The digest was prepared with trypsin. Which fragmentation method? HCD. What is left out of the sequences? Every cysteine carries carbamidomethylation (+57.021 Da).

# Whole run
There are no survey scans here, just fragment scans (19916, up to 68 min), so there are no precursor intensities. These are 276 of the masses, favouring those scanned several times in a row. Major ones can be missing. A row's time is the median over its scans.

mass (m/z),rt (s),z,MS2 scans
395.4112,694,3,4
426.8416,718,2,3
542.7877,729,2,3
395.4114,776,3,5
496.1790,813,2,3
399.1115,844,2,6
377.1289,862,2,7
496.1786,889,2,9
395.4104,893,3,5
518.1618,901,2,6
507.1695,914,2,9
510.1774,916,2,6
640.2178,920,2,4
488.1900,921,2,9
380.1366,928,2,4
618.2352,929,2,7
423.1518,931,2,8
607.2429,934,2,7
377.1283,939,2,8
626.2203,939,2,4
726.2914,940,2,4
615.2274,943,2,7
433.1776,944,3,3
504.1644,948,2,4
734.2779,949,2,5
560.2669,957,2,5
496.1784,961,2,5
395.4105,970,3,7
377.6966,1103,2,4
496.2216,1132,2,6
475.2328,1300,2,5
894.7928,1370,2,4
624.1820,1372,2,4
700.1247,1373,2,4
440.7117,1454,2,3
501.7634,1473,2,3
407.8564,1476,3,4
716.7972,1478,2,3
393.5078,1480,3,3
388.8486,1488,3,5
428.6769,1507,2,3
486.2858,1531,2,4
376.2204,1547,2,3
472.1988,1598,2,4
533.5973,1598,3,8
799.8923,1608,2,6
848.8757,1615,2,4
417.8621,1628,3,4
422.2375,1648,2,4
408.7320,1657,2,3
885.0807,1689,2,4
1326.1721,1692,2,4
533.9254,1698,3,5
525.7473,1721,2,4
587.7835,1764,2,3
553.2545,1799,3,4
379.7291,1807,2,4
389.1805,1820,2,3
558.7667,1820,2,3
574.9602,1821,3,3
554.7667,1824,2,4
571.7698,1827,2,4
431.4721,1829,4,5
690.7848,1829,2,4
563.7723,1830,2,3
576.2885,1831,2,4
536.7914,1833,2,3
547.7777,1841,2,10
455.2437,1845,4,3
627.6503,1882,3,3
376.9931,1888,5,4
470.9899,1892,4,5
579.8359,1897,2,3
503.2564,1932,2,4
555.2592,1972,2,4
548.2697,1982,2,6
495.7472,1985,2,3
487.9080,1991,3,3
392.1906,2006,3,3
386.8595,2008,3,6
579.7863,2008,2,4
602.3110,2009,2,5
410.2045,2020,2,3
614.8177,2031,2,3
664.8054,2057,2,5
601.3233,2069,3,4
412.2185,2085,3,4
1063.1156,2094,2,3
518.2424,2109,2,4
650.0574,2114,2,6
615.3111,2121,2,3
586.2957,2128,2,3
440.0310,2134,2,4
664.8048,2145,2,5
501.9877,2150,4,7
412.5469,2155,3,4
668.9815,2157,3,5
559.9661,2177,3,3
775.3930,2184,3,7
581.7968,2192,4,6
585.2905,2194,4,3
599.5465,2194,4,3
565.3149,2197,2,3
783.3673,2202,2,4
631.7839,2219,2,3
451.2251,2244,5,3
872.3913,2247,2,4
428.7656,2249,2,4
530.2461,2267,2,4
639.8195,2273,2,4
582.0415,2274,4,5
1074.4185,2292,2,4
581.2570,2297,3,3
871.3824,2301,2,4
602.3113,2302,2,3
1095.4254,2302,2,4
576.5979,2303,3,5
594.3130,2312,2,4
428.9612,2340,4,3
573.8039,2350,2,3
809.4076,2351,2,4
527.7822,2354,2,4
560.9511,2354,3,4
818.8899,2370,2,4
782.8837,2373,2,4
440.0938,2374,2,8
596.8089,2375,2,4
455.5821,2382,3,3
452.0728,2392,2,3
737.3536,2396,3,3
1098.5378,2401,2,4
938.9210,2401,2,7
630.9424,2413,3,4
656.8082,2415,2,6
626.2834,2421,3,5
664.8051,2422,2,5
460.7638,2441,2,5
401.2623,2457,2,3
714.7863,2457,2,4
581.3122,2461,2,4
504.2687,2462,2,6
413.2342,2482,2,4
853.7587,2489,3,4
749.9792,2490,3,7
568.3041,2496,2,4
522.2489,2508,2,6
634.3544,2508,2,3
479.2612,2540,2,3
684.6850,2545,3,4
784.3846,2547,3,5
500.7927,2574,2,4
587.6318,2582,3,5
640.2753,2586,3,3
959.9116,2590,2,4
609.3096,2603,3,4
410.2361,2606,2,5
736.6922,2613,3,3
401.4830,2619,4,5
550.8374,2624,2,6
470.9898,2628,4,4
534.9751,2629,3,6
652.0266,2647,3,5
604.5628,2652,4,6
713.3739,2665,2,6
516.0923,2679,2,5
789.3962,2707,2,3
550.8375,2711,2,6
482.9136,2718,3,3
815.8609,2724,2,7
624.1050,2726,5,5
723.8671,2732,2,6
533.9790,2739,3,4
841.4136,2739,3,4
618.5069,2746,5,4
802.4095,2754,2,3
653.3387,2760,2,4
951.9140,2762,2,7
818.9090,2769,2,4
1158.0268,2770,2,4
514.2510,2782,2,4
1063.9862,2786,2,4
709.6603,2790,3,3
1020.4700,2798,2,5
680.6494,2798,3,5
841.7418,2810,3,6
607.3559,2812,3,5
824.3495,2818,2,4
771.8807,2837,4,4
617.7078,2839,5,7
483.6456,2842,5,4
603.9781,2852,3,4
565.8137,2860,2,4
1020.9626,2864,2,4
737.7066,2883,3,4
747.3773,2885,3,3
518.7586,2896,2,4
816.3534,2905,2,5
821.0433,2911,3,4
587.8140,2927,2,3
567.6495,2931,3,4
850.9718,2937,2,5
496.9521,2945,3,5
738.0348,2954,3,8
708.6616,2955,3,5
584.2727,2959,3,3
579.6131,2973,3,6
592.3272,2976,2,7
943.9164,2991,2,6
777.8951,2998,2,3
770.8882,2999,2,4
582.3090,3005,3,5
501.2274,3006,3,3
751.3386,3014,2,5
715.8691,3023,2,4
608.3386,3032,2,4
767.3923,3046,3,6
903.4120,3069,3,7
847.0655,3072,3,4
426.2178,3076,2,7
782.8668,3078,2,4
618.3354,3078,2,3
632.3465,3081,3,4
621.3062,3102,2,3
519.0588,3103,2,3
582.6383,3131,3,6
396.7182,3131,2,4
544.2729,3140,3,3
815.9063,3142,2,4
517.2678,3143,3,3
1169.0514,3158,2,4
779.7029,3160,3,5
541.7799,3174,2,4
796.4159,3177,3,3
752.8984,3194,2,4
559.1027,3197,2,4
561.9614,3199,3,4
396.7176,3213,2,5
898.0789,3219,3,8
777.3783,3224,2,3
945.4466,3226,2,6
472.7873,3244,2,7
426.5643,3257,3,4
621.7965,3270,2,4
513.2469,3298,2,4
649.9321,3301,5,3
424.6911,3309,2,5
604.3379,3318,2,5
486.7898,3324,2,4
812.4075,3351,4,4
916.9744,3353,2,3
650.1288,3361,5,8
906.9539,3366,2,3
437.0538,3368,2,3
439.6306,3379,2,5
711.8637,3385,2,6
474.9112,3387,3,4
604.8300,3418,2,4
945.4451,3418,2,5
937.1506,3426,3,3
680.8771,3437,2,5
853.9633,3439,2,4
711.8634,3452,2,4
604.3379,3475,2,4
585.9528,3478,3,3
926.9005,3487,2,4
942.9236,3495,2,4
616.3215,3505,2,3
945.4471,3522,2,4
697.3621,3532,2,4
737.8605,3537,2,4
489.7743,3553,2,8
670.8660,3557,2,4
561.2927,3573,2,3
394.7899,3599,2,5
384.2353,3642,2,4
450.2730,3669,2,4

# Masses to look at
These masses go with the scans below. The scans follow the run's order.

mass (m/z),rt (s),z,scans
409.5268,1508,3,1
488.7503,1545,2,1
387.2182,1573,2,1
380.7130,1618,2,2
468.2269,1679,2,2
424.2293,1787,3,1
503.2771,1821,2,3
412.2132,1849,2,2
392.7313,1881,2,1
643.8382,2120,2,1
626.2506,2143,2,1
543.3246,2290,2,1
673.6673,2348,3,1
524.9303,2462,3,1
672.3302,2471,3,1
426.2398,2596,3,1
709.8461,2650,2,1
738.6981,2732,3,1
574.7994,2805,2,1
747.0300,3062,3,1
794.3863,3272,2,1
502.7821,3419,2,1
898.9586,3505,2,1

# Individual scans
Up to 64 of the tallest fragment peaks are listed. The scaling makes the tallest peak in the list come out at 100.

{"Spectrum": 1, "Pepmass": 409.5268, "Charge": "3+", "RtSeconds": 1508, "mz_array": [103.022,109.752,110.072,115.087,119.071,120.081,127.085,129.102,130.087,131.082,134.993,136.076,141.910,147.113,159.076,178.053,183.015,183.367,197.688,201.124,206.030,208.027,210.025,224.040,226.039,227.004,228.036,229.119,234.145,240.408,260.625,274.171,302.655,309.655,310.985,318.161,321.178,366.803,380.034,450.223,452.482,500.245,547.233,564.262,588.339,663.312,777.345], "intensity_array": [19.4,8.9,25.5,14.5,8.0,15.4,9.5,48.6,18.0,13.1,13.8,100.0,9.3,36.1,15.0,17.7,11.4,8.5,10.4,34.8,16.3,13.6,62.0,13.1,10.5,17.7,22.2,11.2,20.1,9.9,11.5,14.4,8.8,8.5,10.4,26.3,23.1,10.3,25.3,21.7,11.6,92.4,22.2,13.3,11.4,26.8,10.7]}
First choice: LRDDYNESSK
Assignment confidence: 99%
Peak labels: Imm-Y at 136.08 | b4 at 500.25 | y1-H2O at 129.10 | y1 at 147.11 | b5 at 663.31 | y3 at 321.18 | y5-NH3 at 547.23 | y4 at 450.22 | y2 at 234.15 | y1-NH3 at 130.09 | y5 at 564.26 | b6 at 777.35 | b2-NH3++ at 127.09

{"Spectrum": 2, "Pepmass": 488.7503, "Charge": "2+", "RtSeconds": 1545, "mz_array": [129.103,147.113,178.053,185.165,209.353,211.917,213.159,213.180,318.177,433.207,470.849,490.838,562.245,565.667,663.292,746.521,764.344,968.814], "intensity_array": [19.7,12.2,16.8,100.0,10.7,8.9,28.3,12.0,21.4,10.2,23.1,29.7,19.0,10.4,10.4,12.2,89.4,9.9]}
First choice: LVTTEDGNK
Assignment confidence: 99%
Peak labels: a2 at 185.17 | y7 at 764.34 | b2 at 213.16 | y3 at 318.18 | y1-H2O at 129.10 | y5 at 562.25 | y1 at 147.11 | y6 at 663.29 | y4 at 433.21

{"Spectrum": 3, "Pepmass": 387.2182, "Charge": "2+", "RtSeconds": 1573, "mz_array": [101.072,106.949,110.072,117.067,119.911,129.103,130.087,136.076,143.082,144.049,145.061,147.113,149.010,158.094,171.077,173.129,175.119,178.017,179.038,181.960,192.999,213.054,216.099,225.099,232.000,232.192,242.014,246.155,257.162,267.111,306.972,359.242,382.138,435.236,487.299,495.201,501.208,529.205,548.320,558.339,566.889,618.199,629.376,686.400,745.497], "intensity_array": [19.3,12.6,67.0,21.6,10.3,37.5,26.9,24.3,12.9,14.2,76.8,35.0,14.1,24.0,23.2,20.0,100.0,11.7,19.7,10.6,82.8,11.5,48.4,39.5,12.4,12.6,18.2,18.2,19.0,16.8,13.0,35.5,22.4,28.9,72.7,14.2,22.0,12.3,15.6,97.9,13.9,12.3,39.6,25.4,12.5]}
First choice: SGAAQLAR
Assignment confidence: 99%
Peak labels: y1 at 175.12 | y5 at 558.34 | b2 at 145.06 | y4 at 487.30 | b3 at 216.10 | y6 at 629.38 | y3 at 359.24 | y7 at 686.40 | y1-NH3 at 158.09 | a2 at 117.07 | Imm-Q at 101.07 | y2 at 246.16 | internal-AA at 143.08

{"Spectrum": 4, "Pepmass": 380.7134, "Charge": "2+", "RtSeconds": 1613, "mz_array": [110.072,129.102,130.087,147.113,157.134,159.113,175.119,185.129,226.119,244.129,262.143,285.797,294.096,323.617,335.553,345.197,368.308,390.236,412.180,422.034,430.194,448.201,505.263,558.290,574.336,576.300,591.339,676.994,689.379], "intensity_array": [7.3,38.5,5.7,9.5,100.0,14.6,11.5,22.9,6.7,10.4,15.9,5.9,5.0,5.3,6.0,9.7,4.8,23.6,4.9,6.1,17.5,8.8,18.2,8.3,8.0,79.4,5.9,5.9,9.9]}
First choice: ALADKDK
Assignment confidence: 99%
Peak labels: a2 at 157.13 | y5 at 576.30 | y1-H2O at 129.10 | y3 at 390.24 | b2 at 185.13 | y4 at 505.26 | internal-ADKD at 430.19 | y2 at 262.14 | y2-H2O at 244.13 | y6 at 689.38 | y6++ at 345.20 | y1 at 147.11 | y5-H2O at 558.29 | y1-NH3 at 130.09

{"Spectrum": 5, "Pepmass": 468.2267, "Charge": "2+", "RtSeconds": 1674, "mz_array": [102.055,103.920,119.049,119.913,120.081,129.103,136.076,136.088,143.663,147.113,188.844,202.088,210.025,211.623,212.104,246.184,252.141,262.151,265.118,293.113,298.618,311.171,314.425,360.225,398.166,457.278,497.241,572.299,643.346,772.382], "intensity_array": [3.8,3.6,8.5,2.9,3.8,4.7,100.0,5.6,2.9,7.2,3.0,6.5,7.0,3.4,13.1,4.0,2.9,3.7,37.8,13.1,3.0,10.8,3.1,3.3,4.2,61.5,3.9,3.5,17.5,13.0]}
First choice: YEADPNVK
Assignment confidence: 99%
Peak labels: Imm-Y at 136.08 | y4 at 457.28 | a2 at 265.12 | y6 at 643.35 | b2 at 293.11 | internal-PN at 212.10 | y7 at 772.38 | internal-PNV at 311.17 | y1 at 147.11 | y1-H2O at 129.10 | internal-ADPN at 398.17 | y2 at 246.18 | Imm-E at 102.06 | y5 at 572.30 | y3 at 360.23

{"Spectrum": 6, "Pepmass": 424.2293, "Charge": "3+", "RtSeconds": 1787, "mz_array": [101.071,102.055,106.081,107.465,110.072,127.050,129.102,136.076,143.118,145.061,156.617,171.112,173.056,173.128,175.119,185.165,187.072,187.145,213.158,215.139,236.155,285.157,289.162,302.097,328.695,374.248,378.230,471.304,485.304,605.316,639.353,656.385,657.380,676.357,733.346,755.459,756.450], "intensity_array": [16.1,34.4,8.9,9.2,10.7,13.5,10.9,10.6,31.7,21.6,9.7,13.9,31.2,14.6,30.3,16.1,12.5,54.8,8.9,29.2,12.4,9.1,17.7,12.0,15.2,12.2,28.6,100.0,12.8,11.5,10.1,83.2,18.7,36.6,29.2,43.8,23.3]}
First choice: DGETLVGQPAKR
Assignment confidence: 99%
Peak labels: y4 at 471.30 | y6 at 656.39 | internal-TL-CO at 187.15 | y7 at 755.46 | Imm-E at 102.06 | b2 at 173.06 | y1 at 175.12 | internal-TL at 215.14 | y7++ at 378.23 | a2 at 145.06 | internal-LV-CO at 185.17 | Imm-Q at 101.07 | y6++ at 328.70 | internal-GE at 187.07 | y4++ at 236.16 | y3 at 374.25 | b3 at 302.10 | y6-NH3 at 639.35 | internal-VGQ at 285.16 | internal-LV at 213.16

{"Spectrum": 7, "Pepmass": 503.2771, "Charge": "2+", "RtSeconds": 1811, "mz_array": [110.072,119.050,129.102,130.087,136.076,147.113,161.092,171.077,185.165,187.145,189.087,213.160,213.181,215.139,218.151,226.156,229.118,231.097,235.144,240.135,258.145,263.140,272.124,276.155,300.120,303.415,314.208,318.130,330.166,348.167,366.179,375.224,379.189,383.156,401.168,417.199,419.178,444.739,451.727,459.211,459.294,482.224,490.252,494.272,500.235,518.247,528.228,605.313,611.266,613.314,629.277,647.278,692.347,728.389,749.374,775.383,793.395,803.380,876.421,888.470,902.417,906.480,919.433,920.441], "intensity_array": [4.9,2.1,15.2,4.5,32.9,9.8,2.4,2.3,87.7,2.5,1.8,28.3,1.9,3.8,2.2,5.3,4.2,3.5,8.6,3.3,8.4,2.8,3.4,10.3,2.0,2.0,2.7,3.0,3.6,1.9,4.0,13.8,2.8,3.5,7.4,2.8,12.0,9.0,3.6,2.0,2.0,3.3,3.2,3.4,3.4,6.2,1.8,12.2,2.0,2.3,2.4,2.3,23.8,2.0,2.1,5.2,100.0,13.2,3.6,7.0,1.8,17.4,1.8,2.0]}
First choice: VLTSTEVEK
Assignment confidence: 99%
Peak labels: y7 at 793.40 | a2 at 185.17 | b2 at 213.16 | y6 at 692.35 | y8 at 906.48 | y1-H2O at 129.10 | y3 at 375.22 | y5 at 605.31 | internal-TSTE at 419.18 | y2 at 276.16 | y1 at 147.11 | y8-H2O++ at 444.74 | y2-H2O at 258.15 | y8-H2O at 888.47 | y7-H2O at 775.38 | y1-NH3 at 130.09 | internal-EV at 229.12 | internal-LT at 215.14 | internal-TEV at 330.17 | internal-TE at 231.10 | precursor-H2O++ at 494.27 | internal-STE at 318.13 | internal-STEV at 417.20 | b3 at 314.21 | internal-LT-CO at 187.15 | internal-TS-CO at 161.09 | internal-TS-H2O at 171.08 | b6-H2O at 613.31 | internal-TEVE at 459.21 | internal-STE-H2O at 300.12 | internal-TS at 189.09

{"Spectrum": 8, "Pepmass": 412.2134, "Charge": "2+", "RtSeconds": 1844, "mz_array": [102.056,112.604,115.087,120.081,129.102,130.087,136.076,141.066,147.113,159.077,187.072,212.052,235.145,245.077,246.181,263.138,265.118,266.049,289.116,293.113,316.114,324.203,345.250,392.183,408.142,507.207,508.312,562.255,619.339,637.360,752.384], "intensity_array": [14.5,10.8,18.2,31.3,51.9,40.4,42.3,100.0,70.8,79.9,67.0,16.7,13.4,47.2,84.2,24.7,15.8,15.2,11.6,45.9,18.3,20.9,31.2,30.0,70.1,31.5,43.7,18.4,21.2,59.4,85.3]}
First choice: ADEYVVK
Assignment confidence: 99%
Peak labels: y6 at 752.38 | y2 at 246.18 | a2 at 159.08 | y1 at 147.11 | internal-DEY at 408.14 | b2 at 187.07 | y5 at 637.36 | y1-H2O at 129.10 | internal-DE at 245.08 | internal-EY at 293.11 | y4 at 508.31 | Imm-Y at 136.08 | y1-NH3 at 130.09 | internal-DEYV at 507.21 | y3 at 345.25 | internal-EYV at 392.18 | internal-YV at 263.14 | b3 at 316.11 | internal-EY-CO at 265.12 | Imm-E at 102.06 | internal-YV-CO at 235.15

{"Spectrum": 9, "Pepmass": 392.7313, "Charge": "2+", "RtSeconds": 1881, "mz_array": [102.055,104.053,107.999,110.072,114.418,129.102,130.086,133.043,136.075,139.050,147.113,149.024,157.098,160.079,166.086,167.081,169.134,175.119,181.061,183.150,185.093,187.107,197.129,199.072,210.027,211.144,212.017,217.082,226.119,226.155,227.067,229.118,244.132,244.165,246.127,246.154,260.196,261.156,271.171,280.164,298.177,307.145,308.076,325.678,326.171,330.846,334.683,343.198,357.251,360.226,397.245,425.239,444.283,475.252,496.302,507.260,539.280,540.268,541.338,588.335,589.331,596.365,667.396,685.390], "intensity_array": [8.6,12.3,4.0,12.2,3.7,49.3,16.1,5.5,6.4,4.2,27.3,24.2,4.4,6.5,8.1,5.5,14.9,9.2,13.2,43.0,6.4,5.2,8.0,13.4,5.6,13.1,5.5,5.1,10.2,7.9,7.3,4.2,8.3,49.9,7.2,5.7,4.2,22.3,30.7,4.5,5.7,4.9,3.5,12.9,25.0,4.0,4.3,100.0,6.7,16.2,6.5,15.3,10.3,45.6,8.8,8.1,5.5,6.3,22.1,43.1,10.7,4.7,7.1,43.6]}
First choice: VPIDVNK
Assignment confidence: 99%
Peak labels: y6++ at 343.20 | y1-H2O at 129.10 | y4 at 475.25 | y6 at 685.39 | y5 at 588.34 | y1 at 147.11 | internal-PID at 326.17 | y2 at 261.16 | y3 at 360.23 | y1-NH3 at 130.09 | b4 at 425.24 | a2 at 169.13 | y2-NH3 at 244.13 | b2 at 197.13 | a4 at 397.25 | internal-PIDVN at 539.28 | y6-NH3++ at 334.68

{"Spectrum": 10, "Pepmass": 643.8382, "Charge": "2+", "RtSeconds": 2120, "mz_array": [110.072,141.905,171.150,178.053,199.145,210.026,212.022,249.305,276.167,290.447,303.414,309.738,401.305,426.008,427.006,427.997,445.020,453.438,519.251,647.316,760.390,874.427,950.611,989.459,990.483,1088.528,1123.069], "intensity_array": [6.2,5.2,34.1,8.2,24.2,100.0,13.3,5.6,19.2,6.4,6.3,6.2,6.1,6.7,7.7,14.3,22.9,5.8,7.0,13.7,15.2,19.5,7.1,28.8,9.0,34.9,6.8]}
First choice: VVVDNLQQDTR
Assignment confidence: 99%
Peak labels: y9 at 1088.53 | a2 at 171.15 | y8 at 989.46 | b2 at 199.15 | y7 at 874.43 | y2 at 276.17 | y6 at 760.39 | y5 at 647.32 | y4 at 519.25

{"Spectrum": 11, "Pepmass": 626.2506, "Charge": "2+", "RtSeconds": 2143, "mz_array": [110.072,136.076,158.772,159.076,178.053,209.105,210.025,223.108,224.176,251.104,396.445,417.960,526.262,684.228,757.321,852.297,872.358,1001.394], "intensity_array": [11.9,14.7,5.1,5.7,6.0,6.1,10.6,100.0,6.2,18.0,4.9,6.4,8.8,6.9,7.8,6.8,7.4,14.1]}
First choice: SYEDACHAGEL
Assignment confidence: 90%
Peak labels: a2 at 223.11 | b2 at 251.10 | Imm-Y at 136.08 | y9 at 1001.39 | Imm-H at 110.07 | y5 at 526.26 | y7 at 757.32 | y8 at 872.36 | internal-HA at 209.11

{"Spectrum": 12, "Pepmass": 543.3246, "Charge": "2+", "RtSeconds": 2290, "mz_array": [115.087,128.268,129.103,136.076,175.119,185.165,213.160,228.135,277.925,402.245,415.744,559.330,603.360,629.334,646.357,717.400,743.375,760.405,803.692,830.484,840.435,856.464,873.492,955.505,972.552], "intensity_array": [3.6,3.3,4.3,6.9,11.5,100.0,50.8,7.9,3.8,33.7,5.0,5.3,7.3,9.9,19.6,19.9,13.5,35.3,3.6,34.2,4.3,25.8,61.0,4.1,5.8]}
First choice: LVLNSR(+0.98)GGLR
Assignment confidence: 90%
Peak labels: a2 at 185.17 | y8 at 873.49 | b2 at 213.16 | y7 at 760.41 | y4 at 402.25 | y8-NH3 at 856.46 | y6 at 646.36 | y7-NH3 at 743.38 | y1 at 175.12 | y6-NH3 at 629.33 | internal-LN at 228.14 | y9 at 972.55 | y5 at 559.33

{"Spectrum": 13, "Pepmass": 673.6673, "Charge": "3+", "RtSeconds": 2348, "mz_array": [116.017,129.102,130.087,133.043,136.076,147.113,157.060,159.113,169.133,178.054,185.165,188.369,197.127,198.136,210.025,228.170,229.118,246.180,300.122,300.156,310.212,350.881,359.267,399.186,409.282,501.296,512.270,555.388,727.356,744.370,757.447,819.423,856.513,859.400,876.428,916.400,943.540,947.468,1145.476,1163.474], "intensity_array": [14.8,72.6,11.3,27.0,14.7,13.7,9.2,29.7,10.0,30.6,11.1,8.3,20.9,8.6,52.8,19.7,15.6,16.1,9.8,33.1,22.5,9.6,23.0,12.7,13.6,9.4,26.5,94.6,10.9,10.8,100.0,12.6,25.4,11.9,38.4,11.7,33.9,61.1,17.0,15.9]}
First choice: VKLCNEDGCSVSDPVLVK
Assignment confidence: 99%
Peak labels: y7 at 757.45 | y5 at 555.39 | y1-H2O at 129.10 | y9 at 943.54 | Imm-C(cam) at 133.04 | y8 at 856.51 | y3 at 359.27 | internal-PVL at 310.21 | internal-PV at 197.13 | b2 at 228.17 | b10-H2O at 1145.48 | y2 at 246.18 | b10 at 1163.47 | y1 at 147.11 | internal-PVLV at 409.28 | internal-VSDP at 399.19 | b7 at 859.40 | y1-NH3 at 130.09 | b6-NH3 at 727.36 | b6 at 744.37 | internal-PV-CO at 169.13

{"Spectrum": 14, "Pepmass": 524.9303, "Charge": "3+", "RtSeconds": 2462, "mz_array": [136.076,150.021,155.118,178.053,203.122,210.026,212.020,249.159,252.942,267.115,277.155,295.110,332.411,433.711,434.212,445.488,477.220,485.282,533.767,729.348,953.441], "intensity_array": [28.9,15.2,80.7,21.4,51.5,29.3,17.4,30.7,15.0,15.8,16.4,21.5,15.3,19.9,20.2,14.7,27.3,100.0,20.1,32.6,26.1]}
First choice: VMYLLSHEDPNVR
Assignment confidence: 90%
Peak labels: y4 at 485.28 | a2 at 203.12 | y6 at 729.35 | internal-YL-CO at 249.16 | Imm-Y at 136.08 | y8++ at 477.22 | y8 at 953.44 | internal-MY at 295.11 | y7++ M+1 at 434.21 | y9++ at 533.77 | y7++ at 433.71 | internal-YL at 277.16 | internal-MY-CO at 267.12

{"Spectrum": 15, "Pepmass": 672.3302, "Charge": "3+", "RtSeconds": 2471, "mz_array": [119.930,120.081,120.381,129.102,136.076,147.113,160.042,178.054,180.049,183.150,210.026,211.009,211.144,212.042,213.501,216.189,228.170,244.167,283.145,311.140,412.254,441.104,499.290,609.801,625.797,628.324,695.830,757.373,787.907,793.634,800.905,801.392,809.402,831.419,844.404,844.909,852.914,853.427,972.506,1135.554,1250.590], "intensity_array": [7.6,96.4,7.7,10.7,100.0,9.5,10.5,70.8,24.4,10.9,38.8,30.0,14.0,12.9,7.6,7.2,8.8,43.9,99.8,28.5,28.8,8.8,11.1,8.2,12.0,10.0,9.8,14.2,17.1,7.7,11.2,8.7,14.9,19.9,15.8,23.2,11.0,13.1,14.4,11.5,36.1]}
First choice: FYSPIRDYSKEESPAPK with an M+1 precursor
Assignment confidence: 90%
Peak labels: Imm-Y at 136.08 | a2 at 283.15 | Imm-F at 120.08 | y2 at 244.17 | y11 at 1250.59 | y4 at 412.25 | b2 at 311.14 | y9 at 972.51 | y7 at 757.37 | internal-PI at 211.14 | y11++ at 625.80 | y10 at 1135.55 | y5 at 499.29 | internal-PI-CO at 183.15 | y1-H2O at 129.10 | y6 at 628.32 | y1 at 147.11

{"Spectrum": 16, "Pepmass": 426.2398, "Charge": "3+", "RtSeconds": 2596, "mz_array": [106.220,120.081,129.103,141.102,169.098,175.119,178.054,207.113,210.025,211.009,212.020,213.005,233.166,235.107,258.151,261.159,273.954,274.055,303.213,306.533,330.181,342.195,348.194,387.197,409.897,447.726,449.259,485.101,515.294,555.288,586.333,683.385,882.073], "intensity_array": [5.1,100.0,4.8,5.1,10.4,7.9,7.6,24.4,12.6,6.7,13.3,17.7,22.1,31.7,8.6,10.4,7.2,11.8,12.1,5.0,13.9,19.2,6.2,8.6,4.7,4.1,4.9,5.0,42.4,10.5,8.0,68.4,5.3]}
First choice: FLSFVPAPDRK
Assignment confidence: 99%
Peak labels: Imm-F at 120.08 | y6 at 683.39 | y4 at 515.29 | internal-SF at 235.11 | internal-SF-CO at 207.11 | a2 at 233.17 | y6++ at 342.20 | b3-H2O at 330.18 | y2 at 303.21 | b2 at 261.16 | internal-PA at 169.10 | y4++ at 258.15 | y5 at 586.33 | b3 at 348.19 | internal-PA-CO at 141.10 | y1-H2O at 129.10

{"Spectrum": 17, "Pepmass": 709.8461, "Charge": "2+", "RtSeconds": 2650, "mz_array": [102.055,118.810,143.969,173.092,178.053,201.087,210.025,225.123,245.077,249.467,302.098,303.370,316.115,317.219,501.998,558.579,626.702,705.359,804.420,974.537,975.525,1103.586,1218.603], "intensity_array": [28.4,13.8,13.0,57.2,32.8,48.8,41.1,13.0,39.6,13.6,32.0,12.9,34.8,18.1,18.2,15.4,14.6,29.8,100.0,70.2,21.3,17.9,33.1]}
First choice: AEDEGIVCVEGIK
Assignment confidence: 99%
Peak labels: y7 at 804.42 | y9 at 974.54 | a2 at 173.09 | b2 at 201.09 | internal-ED at 245.08 | b3 at 316.12 | y11 at 1218.60 | internal-DEG at 302.10 | y6 at 705.36 | Imm-E at 102.06 | y3 at 317.22 | y10 at 1103.59

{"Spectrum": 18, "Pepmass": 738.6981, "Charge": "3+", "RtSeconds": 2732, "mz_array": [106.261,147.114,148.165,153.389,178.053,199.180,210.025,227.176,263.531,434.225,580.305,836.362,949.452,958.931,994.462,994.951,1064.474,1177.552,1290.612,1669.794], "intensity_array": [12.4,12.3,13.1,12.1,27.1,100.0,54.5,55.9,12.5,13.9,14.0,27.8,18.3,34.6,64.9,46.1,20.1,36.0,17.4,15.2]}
First choice: LLASASEDHIIDIGDTETGEK
Assignment confidence: 90%
Peak labels: a2 at 199.18 | y19++ at 994.46 | b2 at 227.18 | y11 at 1177.55 | y18++ at 958.93 | y8 at 836.36 | y10 at 1064.47 | y9 at 949.45 | y4 at 434.23 | y1 at 147.11

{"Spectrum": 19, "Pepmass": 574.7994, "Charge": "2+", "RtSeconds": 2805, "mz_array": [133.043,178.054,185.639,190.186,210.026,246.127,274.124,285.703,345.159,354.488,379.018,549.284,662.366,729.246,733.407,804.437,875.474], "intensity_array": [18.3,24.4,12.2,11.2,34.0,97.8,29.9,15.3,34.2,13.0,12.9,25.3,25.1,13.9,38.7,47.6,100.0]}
First choice: CLAAALTCLR
Assignment confidence: 99%
Peak labels: y8 at 875.47 | a2 at 246.13 | y7 at 804.44 | y6 at 733.41 | b3 at 345.16 | b2 at 274.12 | y4 at 549.28 | y5 at 662.37 | a1 at 133.04

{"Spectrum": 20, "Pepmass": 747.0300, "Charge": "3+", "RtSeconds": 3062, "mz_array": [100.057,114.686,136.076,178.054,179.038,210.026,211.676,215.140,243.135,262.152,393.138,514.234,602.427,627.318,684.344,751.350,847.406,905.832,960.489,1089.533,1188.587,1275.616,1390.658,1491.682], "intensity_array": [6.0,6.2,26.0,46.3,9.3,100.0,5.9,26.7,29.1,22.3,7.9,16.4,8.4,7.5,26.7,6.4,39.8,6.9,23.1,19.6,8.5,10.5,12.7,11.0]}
First choice: LEYDNLTDSVEIYGIHDSR
Assignment confidence: 90%
Peak labels: y7 at 847.41 | b2 at 243.14 | a2 at 215.14 | y6 at 684.34 | Imm-Y at 136.08 | y8 at 960.49 | y2 at 262.15 | y9 at 1089.53 | y4 at 514.23 | y12 at 1390.66 | y13 at 1491.68 | y11 at 1275.62 | y10 at 1188.59 | internal-YDN at 393.14 | y5 at 627.32

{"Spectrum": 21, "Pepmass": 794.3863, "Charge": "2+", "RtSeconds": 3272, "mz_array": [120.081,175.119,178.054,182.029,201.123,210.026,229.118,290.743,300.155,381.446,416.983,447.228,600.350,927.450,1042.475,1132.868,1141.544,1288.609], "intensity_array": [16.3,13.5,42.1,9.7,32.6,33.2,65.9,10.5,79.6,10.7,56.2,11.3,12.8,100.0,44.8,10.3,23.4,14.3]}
First choice: DLAFVDPDDNTPLR
Assignment confidence: 99%
Peak labels: y8 at 927.45 | b3 at 300.16 | b2 at 229.12 | y9 at 1042.48 | a2 at 201.12 | y10 at 1141.54 | Imm-F at 120.08 | y11 at 1288.61 | y1 at 175.12 | y5 at 600.35 | b4 at 447.23

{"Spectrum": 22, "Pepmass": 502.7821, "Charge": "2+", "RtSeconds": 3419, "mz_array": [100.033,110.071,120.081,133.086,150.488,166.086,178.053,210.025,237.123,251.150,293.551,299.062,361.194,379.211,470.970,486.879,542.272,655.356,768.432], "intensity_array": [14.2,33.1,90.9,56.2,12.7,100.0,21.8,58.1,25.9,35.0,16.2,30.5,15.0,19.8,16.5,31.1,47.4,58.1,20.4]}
First choice: HLQYLLAF
Assignment confidence: 99%
Peak labels: y1 at 166.09 | Imm-F at 120.08 | b5 at 655.36 | b4 at 542.27 | b2 at 251.15 | Imm-H at 110.07 | y2 at 237.12 | b3 at 379.21 | b3-H2O at 361.19

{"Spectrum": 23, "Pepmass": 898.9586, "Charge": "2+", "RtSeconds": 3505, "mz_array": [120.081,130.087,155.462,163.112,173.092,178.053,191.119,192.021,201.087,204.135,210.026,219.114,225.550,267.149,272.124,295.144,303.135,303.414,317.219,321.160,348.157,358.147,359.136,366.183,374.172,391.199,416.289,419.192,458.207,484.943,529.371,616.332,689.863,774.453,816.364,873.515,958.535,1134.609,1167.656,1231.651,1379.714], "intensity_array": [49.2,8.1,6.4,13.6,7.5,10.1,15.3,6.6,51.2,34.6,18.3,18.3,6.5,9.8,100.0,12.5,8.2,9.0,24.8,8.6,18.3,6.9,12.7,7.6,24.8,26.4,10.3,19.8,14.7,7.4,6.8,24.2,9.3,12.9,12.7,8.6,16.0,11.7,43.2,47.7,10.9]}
First choice: AEAFFPNM(+15.99)VNMLVLGK
Assignment confidence: 99%
Peak labels: b3 at 272.12 | b2 at 201.09 | Imm-F at 120.08 | y11 at 1231.65 | y11-CH4SO at 1167.66 | y2 at 204.14 | a4 at 391.20 | y3 at 317.22 | y11++ at 616.33 | b4 at 419.19 | internal-EAF at 348.16 | internal-AF at 219.11 | internal-AF-CO at 191.12 | internal-PNM(+15.99)V at 458.21 | y7 at 774.45 | internal-PNM(+15.99) at 359.14 | internal-FF at 295.14 | y10 at 1134.61 | y4 at 416.29 | internal-FF-CO at 267.15 | y12++ at 689.86 | y8 at 873.52 | y1-NH3 at 130.09 | internal-AFF at 366.18 | a2 at 173.09 | y5 at 529.37

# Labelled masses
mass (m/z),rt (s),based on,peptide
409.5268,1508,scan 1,LRDDYNESSK
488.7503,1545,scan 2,LVTTEDGNK
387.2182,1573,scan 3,SGAAQLAR
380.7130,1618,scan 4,ALADKDK
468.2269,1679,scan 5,YEADPNVK
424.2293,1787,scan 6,DGETLVGQPAKR
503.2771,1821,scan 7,VLTSTEVEK
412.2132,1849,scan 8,ADEYVVK
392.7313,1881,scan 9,VPIDVNK
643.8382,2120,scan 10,VVVDNLQQDTR
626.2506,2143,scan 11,SYEDACHAGEL
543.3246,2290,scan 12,LVLNSR(+0.98)GGLR
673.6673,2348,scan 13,VKLCNEDGCSVSDPVLVK
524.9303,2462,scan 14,VMYLLSHEDPNVR
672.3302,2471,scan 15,FYSPIRDYSKEESPAPK with an M+1 precursor
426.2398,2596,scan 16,FLSFVPAPDRK
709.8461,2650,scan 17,AEDEGIVCVEGIK
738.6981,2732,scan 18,LLASASEDHIIDIGDTETGEK
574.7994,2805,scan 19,CLAAALTCLR
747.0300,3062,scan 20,LEYDNLTDSVEIYGIHDSR
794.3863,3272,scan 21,DLAFVDPDDNTPLR
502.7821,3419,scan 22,HLQYLLAF
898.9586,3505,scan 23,AEAFFPNM(+15.99)VNMLVLGK